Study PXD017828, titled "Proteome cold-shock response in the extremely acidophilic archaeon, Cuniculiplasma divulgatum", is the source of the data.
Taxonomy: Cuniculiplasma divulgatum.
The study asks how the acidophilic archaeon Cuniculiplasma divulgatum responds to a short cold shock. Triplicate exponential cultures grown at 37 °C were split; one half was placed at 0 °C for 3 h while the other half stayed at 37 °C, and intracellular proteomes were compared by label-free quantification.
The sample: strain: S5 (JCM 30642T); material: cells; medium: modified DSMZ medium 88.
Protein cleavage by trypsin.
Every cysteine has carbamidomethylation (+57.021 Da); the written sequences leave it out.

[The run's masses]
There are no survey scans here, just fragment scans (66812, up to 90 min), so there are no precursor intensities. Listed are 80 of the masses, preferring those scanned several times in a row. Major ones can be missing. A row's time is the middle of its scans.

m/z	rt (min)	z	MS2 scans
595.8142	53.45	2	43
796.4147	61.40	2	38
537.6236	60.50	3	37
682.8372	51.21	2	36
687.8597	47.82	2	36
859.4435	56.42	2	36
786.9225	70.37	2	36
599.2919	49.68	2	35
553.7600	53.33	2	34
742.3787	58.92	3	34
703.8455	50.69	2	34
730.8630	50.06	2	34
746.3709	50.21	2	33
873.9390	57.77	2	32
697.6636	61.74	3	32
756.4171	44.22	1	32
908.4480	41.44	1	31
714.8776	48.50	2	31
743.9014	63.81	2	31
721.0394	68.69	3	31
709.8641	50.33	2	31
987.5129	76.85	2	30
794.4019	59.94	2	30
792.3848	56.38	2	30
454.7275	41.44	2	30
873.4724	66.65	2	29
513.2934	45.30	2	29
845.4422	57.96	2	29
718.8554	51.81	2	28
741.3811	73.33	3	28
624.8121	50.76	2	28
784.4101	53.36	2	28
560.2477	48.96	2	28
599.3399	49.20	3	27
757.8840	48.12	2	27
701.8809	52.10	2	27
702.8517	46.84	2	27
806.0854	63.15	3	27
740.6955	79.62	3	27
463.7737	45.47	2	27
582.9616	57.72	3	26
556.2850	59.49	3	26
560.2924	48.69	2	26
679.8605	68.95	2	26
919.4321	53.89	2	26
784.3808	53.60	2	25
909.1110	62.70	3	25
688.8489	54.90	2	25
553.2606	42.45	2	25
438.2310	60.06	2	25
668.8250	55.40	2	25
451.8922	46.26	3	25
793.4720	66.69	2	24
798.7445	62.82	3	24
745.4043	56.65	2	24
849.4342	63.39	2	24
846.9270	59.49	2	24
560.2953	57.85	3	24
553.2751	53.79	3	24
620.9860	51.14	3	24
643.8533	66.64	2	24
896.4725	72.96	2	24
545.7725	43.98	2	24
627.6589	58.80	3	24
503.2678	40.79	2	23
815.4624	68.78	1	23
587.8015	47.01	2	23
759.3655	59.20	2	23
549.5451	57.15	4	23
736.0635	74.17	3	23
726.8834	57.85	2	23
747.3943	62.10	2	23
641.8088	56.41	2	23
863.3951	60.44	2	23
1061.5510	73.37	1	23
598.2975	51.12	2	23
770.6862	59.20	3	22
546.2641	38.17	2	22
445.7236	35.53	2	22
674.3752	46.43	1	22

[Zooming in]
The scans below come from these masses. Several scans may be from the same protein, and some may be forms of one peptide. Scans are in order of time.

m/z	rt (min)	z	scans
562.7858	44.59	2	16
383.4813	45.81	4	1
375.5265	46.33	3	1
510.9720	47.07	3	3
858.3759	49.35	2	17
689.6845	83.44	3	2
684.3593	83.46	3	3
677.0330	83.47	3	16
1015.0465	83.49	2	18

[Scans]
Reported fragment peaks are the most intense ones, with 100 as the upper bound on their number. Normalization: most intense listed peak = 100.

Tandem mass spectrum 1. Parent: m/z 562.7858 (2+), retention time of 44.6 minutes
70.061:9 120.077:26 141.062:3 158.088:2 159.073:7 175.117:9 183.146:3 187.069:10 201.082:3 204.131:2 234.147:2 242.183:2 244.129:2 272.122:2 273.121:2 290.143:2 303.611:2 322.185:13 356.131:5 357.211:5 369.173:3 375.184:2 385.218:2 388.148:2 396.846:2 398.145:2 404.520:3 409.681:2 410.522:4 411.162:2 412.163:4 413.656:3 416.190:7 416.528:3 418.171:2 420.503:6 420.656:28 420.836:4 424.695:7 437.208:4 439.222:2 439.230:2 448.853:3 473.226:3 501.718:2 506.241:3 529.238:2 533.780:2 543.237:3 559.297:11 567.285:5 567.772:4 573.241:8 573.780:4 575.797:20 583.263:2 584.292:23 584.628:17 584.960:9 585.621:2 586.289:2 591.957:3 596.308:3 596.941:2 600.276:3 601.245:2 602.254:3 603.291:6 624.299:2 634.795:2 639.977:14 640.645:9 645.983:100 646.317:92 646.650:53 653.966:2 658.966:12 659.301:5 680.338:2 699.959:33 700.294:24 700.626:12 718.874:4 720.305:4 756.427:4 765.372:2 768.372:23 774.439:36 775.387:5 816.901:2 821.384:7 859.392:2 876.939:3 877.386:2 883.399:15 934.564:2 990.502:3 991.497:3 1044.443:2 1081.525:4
Assigned peaks:
ion	m/z
Imm-F	120.077
y1-17	158.088
y1	175.117
b2	242.183
y2	322.185
b3	357.211
y3	437.208
y8^2+	506.241
y4	600.276
y6	768.372
y7	883.399
Peptide candidates:
- LKDPAYDFR - very likely
Source protein: FeS assembly protein SufD (CPM_0642, A0A1N5TRT7)

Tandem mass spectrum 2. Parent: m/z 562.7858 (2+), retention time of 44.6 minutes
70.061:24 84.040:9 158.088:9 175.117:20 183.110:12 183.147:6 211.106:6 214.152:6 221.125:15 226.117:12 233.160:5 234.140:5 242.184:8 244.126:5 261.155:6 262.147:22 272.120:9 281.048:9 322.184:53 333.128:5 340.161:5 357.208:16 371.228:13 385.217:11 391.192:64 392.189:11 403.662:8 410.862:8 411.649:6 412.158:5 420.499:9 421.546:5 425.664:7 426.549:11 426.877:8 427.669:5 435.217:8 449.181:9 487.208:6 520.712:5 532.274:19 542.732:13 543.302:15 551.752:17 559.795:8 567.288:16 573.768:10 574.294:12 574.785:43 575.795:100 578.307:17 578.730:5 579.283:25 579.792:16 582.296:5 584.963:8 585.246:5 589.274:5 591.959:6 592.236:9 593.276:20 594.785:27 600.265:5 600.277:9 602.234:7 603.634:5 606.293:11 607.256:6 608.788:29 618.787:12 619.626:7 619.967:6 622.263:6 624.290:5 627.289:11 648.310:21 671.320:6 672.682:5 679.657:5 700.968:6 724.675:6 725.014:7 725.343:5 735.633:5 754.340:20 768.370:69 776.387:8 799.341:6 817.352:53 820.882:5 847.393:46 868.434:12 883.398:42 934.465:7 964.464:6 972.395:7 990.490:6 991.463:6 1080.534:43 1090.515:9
Same precursor as scan 1 and at about the same time. Recurring here: scan 1's b2, b3, y1, y2, y4, y6 and y7.
Assigned peaks:
ion	m/z
y1	175.117
b2	242.184
y2	322.184
b3	357.208
y4	600.277
y5	671.320
y6	768.370
y7	883.398
Peptide candidates:
- LKDPAYDFR - very likely
Source protein: FeS assembly protein SufD (CPM_0642, A0A1N5TRT7)

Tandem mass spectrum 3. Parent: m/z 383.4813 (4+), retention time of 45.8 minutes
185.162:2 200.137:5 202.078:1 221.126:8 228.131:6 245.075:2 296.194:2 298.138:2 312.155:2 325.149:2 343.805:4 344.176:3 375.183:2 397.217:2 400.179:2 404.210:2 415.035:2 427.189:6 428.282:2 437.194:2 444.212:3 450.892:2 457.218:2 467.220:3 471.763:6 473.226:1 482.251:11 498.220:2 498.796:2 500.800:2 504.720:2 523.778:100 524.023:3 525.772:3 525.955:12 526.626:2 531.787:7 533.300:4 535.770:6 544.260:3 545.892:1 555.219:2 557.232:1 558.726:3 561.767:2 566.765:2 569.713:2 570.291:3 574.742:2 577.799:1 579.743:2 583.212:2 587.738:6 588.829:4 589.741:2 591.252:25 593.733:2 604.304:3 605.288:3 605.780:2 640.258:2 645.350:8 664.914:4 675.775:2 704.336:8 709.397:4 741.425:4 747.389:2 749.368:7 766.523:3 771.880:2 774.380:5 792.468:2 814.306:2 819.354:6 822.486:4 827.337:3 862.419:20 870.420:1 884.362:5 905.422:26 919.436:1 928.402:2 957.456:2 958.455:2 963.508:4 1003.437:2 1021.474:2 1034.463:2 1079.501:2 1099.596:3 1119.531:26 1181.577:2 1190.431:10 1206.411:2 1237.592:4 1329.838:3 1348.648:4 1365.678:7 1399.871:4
Assigned peaks:
ion	m/z
y4	428.282
y12^2+	664.914
b7-18	747.389
y7	766.523
y13	1399.871
Peptide candidates:
- MATGLYKPLKPALK - very likely
Source protein: FeS assembly protein SufD (CPM_0642, A0A1N5TRT7)

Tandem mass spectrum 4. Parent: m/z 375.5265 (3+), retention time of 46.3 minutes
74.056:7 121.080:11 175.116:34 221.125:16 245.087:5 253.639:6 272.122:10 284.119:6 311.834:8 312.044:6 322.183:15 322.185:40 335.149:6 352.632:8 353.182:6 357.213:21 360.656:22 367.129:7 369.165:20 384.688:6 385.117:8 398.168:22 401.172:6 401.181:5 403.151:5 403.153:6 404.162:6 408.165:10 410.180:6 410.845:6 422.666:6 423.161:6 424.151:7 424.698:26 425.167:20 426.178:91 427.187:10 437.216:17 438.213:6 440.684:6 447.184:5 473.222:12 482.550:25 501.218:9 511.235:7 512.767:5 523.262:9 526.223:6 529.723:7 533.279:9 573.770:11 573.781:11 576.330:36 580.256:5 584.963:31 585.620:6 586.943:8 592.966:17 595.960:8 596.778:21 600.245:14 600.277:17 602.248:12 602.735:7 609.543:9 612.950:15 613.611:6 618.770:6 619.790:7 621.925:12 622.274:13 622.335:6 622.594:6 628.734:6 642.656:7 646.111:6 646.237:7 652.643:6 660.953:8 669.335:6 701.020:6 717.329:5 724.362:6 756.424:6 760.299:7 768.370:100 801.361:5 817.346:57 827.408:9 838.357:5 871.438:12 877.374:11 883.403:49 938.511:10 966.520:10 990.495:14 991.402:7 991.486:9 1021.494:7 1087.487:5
Same neutral mass as scan 1, at another charge, but 2 min later. Shared peaks include scan 1's b3, y1, y2, y3, y4, y6 and y7.
Assigned peaks:
ion	m/z
y1	175.116
y2	322.185
b3	357.213
y6^2+	384.688
y3	437.216
DPAY internal	447.184
y4	600.277
y6	768.370
y7	883.403
Peptide candidates:
- LKDPAYDFR - near certain
Source protein: FeS assembly protein SufD (CPM_0642, A0A1N5TRT7)

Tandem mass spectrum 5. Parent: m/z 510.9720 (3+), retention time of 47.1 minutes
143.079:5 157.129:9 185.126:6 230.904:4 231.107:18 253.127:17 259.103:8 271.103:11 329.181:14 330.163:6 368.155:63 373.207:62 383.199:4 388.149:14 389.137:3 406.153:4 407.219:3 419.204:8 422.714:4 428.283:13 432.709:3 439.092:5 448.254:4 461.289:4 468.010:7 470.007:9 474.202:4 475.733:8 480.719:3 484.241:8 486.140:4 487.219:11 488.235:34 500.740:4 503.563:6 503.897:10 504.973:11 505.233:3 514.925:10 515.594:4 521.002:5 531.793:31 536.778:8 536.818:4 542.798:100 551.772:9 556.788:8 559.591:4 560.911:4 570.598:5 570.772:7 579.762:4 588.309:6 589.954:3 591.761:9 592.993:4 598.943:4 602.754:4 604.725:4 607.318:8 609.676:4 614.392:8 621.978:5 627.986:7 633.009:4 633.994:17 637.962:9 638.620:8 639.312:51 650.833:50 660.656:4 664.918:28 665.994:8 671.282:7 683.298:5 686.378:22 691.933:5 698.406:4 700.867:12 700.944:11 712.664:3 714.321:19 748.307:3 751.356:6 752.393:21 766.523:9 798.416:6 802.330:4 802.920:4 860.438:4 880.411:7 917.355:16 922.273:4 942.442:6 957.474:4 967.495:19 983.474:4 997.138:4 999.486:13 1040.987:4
Same neutral mass as scan 3, at another charge. The peaks in common include scan 3's y4, y7 and y12^2+.
Assigned peaks:
ion	m/z
b7^2+	383.199
y4	428.283
precursor-18^3+	504.973
y11^2+	614.392
y12^2+	664.918
y13-17^2+	691.933
y7	766.523
Peptide candidates:
- MATGLYKPLKPALK - very likely
Source protein: FeS assembly protein SufD (CPM_0642, A0A1N5TRT7)

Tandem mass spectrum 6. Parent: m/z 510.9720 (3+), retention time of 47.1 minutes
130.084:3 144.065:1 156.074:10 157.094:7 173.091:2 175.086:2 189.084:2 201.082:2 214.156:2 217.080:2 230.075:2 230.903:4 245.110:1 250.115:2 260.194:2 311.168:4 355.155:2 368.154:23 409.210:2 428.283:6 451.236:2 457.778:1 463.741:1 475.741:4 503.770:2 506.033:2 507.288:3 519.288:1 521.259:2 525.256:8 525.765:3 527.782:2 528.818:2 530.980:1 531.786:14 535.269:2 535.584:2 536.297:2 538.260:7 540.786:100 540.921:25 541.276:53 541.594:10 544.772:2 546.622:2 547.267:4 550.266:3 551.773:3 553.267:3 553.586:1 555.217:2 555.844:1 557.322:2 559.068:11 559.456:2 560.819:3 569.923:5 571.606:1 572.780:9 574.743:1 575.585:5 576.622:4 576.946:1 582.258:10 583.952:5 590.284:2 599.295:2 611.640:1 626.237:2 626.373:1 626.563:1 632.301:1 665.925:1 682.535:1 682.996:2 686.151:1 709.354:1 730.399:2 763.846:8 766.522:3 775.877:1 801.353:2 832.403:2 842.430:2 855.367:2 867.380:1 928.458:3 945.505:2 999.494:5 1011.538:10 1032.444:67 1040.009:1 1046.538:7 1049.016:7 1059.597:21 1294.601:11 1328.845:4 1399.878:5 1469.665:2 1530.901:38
Same neutral mass as scan 3, in a different charge state. Recurring here: scan 3's y4, y7 and y13.
Assigned peaks:
ion	m/z
y1-17	130.084
y2	260.194
y4	428.283
y7	766.522
y12	1328.845
y13	1399.878
Peptide candidates:
- MATGLYKPLKPALK - very likely
Source protein: FeS assembly protein SufD (CPM_0642, A0A1N5TRT7)

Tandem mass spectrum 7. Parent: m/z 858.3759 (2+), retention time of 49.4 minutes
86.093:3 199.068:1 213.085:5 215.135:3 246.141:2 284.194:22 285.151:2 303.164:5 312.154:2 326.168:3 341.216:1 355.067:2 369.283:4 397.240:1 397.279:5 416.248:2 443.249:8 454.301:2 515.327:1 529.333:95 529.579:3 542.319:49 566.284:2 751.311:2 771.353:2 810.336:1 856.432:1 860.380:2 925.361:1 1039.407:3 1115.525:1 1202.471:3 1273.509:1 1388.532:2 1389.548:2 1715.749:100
Assigned peaks:
ion	m/z
b4	443.249
y14^2+	751.311
y8	810.336
y9	925.361
y10	1039.407
y11	1202.471
y12	1273.509
y13	1388.532
precursor	1715.749
Peptide candidates:
- LTIDAYNDGMDSGSEK - very likely
Source protein: FeS assembly protein SufD (CPM_0642, A0A1N5TRT7)

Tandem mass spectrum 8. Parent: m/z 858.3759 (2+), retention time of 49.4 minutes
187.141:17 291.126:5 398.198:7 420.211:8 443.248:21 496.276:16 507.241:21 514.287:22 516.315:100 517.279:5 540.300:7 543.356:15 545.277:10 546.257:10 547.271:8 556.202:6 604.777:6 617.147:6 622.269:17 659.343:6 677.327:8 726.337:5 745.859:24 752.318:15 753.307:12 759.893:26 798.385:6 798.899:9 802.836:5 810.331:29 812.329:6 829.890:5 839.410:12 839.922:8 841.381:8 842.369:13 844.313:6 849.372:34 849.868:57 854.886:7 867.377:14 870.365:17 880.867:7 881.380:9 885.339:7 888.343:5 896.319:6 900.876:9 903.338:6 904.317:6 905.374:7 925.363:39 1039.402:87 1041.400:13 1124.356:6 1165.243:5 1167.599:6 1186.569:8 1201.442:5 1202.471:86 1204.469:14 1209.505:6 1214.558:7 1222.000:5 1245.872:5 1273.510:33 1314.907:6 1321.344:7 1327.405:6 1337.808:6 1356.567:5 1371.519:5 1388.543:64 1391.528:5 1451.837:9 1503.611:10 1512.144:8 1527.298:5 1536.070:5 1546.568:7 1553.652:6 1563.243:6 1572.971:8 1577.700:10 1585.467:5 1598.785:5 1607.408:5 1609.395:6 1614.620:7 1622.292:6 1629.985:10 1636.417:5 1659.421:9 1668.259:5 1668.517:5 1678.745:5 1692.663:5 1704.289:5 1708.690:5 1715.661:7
The same precursor as scan 7 and at about the same time. The peaks in common include that scan's b4, y8, y9, y10, y11, y12 and y13.
Assigned peaks:
ion	m/z
a2	187.141
y4	420.211
b4	443.248
b5-18	496.276
y5	507.241
b5	514.287
y6	622.269
b6-18	659.343
y7	753.307
y8	810.331
precursor-18^2+	849.372
precursor-17^2+	849.868
y9	925.363
y10	1039.402
y11	1202.471
b11	1209.505
y12	1273.510
y13-17	1371.519
y13	1388.543
Peptide candidates:
- LTIDAYNDGMDSGSEK - near certain
Source protein: FeS assembly protein SufD (CPM_0642, A0A1N5TRT7)

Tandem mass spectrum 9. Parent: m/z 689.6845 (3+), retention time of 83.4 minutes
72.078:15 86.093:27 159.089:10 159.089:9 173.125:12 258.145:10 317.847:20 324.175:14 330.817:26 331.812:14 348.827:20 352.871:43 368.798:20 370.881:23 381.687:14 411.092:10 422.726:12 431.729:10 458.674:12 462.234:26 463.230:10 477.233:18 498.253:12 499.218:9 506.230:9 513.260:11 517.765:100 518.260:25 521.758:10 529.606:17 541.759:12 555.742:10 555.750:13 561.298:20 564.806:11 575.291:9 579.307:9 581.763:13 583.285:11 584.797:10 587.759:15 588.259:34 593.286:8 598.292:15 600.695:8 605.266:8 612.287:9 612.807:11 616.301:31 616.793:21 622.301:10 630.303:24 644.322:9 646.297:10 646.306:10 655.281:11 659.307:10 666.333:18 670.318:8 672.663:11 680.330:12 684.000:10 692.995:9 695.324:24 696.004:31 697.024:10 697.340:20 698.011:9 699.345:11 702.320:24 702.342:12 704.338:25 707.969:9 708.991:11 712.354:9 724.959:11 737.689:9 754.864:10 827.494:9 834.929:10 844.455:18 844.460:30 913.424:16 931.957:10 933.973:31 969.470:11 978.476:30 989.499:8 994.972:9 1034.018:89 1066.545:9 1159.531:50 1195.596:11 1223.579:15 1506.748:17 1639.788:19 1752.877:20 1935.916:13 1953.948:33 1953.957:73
Assigned peaks:
ion	m/z
Imm-W	159.089
y2-18	258.145
y7^2+	422.726
y3	462.234
y4	561.298
b6	644.322
precursor-17^3+	684.000
y12^2+	712.354
y7	844.455
y16^2+	933.973
precursor^2+	1034.018
a11	1195.596
b11	1223.579
b14	1506.748
y14	1639.788
y15	1752.877
y17-18	1935.916
y17	1953.957
Peptide candidates:
- ISNITDVLSELPSVVWEK, carrying a potassium ion in place of a proton (+37.956 Da) at an undetermined site - toss-up
Source protein: FeS assembly protein SufD (CPM_0642, A0A1N5TRT7), if the peptide is right

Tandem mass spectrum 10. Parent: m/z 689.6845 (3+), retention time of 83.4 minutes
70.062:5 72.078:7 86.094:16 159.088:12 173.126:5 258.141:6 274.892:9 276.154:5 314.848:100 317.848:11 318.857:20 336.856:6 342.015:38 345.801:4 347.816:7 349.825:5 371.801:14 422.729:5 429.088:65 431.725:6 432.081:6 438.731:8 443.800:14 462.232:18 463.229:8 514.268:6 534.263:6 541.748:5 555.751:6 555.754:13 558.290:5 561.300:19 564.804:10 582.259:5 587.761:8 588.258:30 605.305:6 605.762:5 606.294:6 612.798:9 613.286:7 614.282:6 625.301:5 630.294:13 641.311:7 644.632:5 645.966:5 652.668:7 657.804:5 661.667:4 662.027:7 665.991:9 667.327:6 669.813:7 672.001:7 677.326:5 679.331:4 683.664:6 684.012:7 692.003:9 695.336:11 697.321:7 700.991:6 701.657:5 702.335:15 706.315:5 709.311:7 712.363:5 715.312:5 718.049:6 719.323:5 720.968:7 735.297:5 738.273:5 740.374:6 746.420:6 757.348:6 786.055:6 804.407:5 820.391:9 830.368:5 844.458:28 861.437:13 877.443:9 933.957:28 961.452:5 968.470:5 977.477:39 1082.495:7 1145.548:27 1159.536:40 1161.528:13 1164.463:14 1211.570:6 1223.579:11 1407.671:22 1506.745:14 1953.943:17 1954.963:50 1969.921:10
Assigned peaks:
ion	m/z
Imm-V	72.078
Imm-L/I	86.094
Imm-W	159.088
a2	173.126
y2-18	258.141
y2	276.154
y7^2+	422.729
y3	462.232
y4	561.300
y10^2+	606.294
precursor-17^3+	684.012
y12^2+	712.363
y14^2+	820.391
y7	844.458
y16^2+	933.957
y17-18^2+	968.470
y17^2+	977.477
y10	1211.570
b11	1223.579
b13	1407.671
b14	1506.745
y17	1953.943
Peptide candidates:
- ISNITDVLSELPSVVWEK with a potassium ion in place of a proton (+37.956 Da); the site is not settled - very likely
Source protein: FeS assembly protein SufD (CPM_0642, A0A1N5TRT7)

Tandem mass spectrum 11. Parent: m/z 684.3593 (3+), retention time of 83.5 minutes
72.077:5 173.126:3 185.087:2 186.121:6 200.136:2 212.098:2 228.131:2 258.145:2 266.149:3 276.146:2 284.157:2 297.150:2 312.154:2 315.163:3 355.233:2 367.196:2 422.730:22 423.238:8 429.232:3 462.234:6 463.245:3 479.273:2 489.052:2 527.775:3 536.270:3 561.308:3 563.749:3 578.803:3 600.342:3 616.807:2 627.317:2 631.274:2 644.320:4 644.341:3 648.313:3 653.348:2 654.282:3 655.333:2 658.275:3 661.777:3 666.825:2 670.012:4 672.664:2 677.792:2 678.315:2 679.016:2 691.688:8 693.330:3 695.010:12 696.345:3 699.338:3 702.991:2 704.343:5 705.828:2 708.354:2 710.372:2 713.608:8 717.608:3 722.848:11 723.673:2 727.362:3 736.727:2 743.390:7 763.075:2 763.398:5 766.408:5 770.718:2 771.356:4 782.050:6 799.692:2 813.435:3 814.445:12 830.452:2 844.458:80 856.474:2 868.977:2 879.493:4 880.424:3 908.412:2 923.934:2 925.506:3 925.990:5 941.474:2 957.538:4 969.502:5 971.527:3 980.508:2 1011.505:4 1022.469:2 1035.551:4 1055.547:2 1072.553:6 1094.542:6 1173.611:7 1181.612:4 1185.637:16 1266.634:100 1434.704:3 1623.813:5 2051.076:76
Against scan 10, this peptide measures about 15.98 Da lighter. Shared peaks include that scan's y3, y4, y7 and y7^2+. Shifted by that mass, divided by the ion's charge: scan 10's y16^2+ to 925.990, y17^2+ to 969.502.
Assigned peaks:
ion	m/z
a2	173.126
y2-18	258.145
PSV-18 internal	266.149
PSV internal	284.157
b3-18	297.150
b3	315.163
y7^2+	422.730
ITDV internal	429.232
y3	462.234
y8^2+	479.273
y4	561.308
b6	644.320
b7	743.390
y7	844.458
b8	856.474
b9-18	925.506
y16^2+	925.990
y8	957.538
y17^2+	969.502
b10	1094.542
y14	1623.813
Peptide candidates:
- ISNITDVLSELPSVVWEK, carrying a sodium ion in place of a proton (+21.982 Da) at an undetermined site - very likely
Source protein: FeS assembly protein SufD (CPM_0642, A0A1N5TRT7)

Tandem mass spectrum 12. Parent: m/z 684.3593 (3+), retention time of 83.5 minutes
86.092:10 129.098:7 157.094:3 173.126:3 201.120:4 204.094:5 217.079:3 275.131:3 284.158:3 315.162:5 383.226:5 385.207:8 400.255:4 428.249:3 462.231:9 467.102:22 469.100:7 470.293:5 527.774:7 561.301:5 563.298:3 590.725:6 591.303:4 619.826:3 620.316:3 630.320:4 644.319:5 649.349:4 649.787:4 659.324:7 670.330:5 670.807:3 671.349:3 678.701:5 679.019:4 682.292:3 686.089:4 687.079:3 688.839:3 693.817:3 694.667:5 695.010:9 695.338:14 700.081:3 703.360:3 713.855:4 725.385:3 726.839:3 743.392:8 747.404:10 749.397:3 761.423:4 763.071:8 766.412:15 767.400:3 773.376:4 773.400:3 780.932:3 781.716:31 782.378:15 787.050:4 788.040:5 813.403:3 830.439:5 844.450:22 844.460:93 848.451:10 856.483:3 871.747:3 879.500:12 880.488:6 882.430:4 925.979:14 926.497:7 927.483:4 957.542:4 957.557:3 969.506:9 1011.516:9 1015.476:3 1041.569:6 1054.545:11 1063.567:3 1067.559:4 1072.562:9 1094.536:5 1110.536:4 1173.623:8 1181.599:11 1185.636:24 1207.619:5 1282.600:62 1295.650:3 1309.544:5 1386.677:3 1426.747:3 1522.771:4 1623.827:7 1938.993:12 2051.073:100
Same precursor as scan 11 and at about the same time. Recurring here: scan 11's b10, y3, y4, y7, y8, y14, y16^2+ and y17^2+.
Assigned peaks:
ion	m/z
a2	173.126
b2	201.120
PSV internal	284.158
b3	315.162
PSVV internal	383.226
a4	400.255
b4	428.249
y3	462.231
y4	561.301
b6	644.319
b7-18	725.385
b7	743.392
y6	747.404
y7	844.460
b8	856.483
y16^2+	925.979
b9-17	926.497
y8	957.542
y17^2+	969.506
b10	1094.536
b11	1207.619
y13	1522.771
y14	1623.827
precursor	2051.073
Peptide candidates:
- ISNITDVLSELPSVVWEK with a sodium ion in place of a proton (+21.982 Da); the site is not settled - very likely
Source protein: FeS assembly protein SufD (CPM_0642, A0A1N5TRT7)

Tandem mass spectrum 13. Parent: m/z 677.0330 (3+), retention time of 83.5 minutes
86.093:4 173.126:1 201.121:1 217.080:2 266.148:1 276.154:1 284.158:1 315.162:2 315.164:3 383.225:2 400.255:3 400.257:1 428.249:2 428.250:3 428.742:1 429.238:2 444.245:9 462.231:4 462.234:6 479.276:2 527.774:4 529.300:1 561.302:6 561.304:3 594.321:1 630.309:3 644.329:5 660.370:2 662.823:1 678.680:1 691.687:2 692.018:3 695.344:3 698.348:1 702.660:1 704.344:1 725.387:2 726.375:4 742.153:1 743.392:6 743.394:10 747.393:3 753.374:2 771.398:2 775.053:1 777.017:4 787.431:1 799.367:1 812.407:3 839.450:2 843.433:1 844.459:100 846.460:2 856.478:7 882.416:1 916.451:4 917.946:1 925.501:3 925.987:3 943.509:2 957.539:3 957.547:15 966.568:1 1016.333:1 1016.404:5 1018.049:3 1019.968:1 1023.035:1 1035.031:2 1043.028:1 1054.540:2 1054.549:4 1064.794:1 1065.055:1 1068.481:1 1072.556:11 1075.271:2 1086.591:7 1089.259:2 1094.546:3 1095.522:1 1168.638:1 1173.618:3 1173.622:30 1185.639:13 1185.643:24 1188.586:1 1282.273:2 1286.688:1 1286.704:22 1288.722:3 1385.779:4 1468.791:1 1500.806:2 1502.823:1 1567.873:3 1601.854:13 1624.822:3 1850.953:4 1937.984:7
Against scan 11, this peptide measures about 21.98 Da lighter. Recurring here: that scan's b6, b7, b8, y3, y4, y7, y8 and y8^2+. Moved by the same mass: scan 11's b10 to 1072.556, y14 to 1601.854.
Assigned peaks:
ion	m/z
a2	173.126
b2	201.121
y2	276.154
b3	315.164
a4	400.257
b4	428.250
ITDV internal	429.238
y3	462.234
y8^2+	479.276
b5	529.300
y4	561.304
b6	644.329
y5	660.370
PSVVWE internal	698.348
b7-18	725.387
b7-17	726.375
b7	743.394
y6	747.393
b8-17	839.450
y7	844.459
b8	856.478
b9-18	925.501
b9	943.509
y8	957.539
b10-18	1054.540
b10	1072.556
y9	1086.591
y10	1173.618
b11	1185.639
y11	1286.704
y12	1385.779
b14	1468.791
y13	1500.806
b15	1567.873
y14	1601.854
Peptide candidates:
- ISNITDVLSELPSVVWEK - near certain
Source protein: FeS assembly protein SufD (CPM_0642, A0A1N5TRT7)

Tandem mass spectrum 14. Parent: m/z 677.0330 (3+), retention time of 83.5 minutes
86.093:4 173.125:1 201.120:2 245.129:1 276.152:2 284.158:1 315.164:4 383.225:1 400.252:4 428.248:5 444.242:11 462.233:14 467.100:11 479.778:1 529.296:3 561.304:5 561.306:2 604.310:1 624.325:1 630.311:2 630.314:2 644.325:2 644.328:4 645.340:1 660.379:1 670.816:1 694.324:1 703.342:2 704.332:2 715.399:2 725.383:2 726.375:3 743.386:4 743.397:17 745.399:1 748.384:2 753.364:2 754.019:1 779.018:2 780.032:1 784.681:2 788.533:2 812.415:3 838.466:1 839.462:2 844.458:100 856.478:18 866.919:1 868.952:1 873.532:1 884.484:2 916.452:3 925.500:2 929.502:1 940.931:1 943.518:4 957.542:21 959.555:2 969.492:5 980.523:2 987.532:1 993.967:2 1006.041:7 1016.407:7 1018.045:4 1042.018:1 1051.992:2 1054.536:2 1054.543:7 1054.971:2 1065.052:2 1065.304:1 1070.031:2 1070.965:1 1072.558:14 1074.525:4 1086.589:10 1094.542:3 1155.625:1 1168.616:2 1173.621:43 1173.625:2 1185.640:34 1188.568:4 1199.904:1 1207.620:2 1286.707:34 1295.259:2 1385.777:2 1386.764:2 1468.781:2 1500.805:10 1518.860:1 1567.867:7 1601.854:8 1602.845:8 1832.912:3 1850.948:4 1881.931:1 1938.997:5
Same precursor as scan 13 and at about the same time. Recurring here: scan 13's y7, y8, y9, y10, y11, y12, y13 and y14.
Assigned peaks:
ion	m/z
b2	201.120
y2	276.152
b3	315.164
b4	428.248
y3	462.233
b5	529.296
y4	561.304
b6	644.325
y5	660.379
a7	715.399
b7-18	725.383
b7-17	726.375
b7	743.397
b8-18	838.466
b8-17	839.462
y7	844.458
b8	856.478
b9-18	925.500
b9	943.518
y8	957.542
b10-18	1054.543
b10	1072.558
y9	1086.589
y10-18	1155.625
b11-17	1168.616
y10	1173.621
b11	1185.640
y11	1286.707
y12	1385.777
b14	1468.781
y13	1500.805
b15	1567.867
y14	1601.854
y14 isotope	1602.845
Peptide candidates:
- ISNITDVLSELPSVVWEK - near certain
Source protein: FeS assembly protein SufD (CPM_0642, A0A1N5TRT7)

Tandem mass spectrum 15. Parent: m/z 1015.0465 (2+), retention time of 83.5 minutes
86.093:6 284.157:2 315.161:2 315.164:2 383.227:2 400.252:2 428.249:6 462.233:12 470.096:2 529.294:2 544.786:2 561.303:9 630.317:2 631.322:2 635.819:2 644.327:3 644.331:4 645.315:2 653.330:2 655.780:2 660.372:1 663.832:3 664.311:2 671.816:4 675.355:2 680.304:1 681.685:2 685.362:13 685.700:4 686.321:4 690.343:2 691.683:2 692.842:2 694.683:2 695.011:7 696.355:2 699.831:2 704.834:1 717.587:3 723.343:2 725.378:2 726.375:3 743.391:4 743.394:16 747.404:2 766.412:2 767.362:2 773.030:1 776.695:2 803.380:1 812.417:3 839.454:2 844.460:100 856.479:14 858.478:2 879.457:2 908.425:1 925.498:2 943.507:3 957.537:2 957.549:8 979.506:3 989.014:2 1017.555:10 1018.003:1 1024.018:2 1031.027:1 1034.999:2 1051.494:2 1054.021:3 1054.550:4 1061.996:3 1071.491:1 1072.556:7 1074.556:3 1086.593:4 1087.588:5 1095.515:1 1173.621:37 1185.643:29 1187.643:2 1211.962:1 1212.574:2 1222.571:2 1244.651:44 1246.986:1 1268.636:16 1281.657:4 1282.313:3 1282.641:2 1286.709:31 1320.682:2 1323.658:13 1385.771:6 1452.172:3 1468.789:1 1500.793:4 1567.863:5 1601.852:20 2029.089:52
Same neutral mass as scan 13, at another charge and at about the same time. Recurring here: scan 13's y7, y8, y9, y10, y11, y12, y13 and y14.
Assigned peaks:
ion	m/z
b3	315.164
PSVV internal	383.227
b4	428.249
y3	462.233
b5	529.294
y4	561.303
b6	644.327
y5	660.372
b7-18	725.378
b7-17	726.375
b7	743.394
y6	747.404
b8-17	839.454
y7	844.460
b8	856.479
b9-18	925.498
b9	943.507
y8	957.537
b10-18	1054.550
b10	1072.556
y9	1086.593
y10	1173.621
b11	1185.643
y11	1286.709
y12	1385.771
b14	1468.789
y13	1500.793
b15	1567.863
y14	1601.852
precursor	2029.089
Peptide candidates:
- ISNITDVLSELPSVVWEK - near certain
Source protein: FeS assembly protein SufD (CPM_0642, A0A1N5TRT7)

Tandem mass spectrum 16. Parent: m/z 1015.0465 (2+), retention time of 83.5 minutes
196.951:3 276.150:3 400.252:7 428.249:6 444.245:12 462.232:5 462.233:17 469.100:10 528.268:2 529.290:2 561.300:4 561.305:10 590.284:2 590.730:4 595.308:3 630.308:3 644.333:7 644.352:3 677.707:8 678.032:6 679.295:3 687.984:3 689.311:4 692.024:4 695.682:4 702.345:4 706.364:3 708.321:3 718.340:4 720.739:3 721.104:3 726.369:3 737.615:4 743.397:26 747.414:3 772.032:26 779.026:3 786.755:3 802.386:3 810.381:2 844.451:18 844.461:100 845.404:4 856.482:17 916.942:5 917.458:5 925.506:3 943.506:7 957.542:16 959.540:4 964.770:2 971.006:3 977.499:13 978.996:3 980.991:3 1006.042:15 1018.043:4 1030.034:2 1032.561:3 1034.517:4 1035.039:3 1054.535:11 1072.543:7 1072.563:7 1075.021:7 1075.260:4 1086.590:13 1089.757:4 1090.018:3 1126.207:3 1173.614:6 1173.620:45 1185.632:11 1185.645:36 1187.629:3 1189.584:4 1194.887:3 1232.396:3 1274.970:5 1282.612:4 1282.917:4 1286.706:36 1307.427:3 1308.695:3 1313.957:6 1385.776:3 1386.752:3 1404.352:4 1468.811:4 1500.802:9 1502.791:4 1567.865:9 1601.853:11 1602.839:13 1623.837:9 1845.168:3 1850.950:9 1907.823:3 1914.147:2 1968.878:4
The same precursor as scan 15 and at about the same time. Shared peaks include that scan's y7, y8, y9, y10, y11, y12, y13 and y14.
Assigned peaks:
ion	m/z
y2	276.150
b4	428.249
y3	462.233
b5	529.290
y4	561.305
b6	644.333
b7-17	726.369
b7	743.397
y6	747.414
y7	844.461
b8	856.482
b9-18	925.506
b9	943.506
y8	957.542
precursor-18^2+	1006.042
b10-18	1054.535
b10	1072.543
y9	1086.590
y10	1173.614
b11	1185.632
y11	1286.706
y12	1385.776
b14	1468.811
y13	1500.802
b15	1567.865
y14	1601.853
Peptide candidates:
- ISNITDVLSELPSVVWEK - near certain
Source protein: FeS assembly protein SufD (CPM_0642, A0A1N5TRT7)

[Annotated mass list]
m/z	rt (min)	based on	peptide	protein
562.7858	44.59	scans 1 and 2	LKDPAYDFR	FeS assembly protein SufD (A0A1N5TRT7)
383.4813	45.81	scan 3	MATGLYKPLKPALK	FeS assembly protein SufD (A0A1N5TRT7)
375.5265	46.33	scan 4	LKDPAYDFR	FeS assembly protein SufD (A0A1N5TRT7)
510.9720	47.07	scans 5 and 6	MATGLYKPLKPALK	FeS assembly protein SufD (A0A1N5TRT7)
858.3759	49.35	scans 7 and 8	LTIDAYNDGMDSGSEK	FeS assembly protein SufD (A0A1N5TRT7)
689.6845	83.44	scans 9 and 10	ISNITDVLSELPSVVWEK plus a potassium ion in place of a proton (+37.956 Da), site not determined	FeS assembly protein SufD (A0A1N5TRT7)
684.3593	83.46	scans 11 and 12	ISNITDVLSELPSVVWEK plus a sodium ion in place of a proton (+21.982 Da), site not determined	FeS assembly protein SufD (A0A1N5TRT7)
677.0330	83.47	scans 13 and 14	ISNITDVLSELPSVVWEK	FeS assembly protein SufD (A0A1N5TRT7)
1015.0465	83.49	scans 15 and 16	ISNITDVLSELPSVVWEK	FeS assembly protein SufD (A0A1N5TRT7)

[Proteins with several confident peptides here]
- Scans 1, 2, 3, 4, 5, 6, 7, 8, 10, 11, 12, 13, 14, 15 and 16: 4 peptides of FeS assembly protein SufD (CPM_0642, A0A1N5TRT7). These scans cover residues 12-20, 55-68, 92-109 and 139-154 of its 403 residues. Scan 9 may belong here too.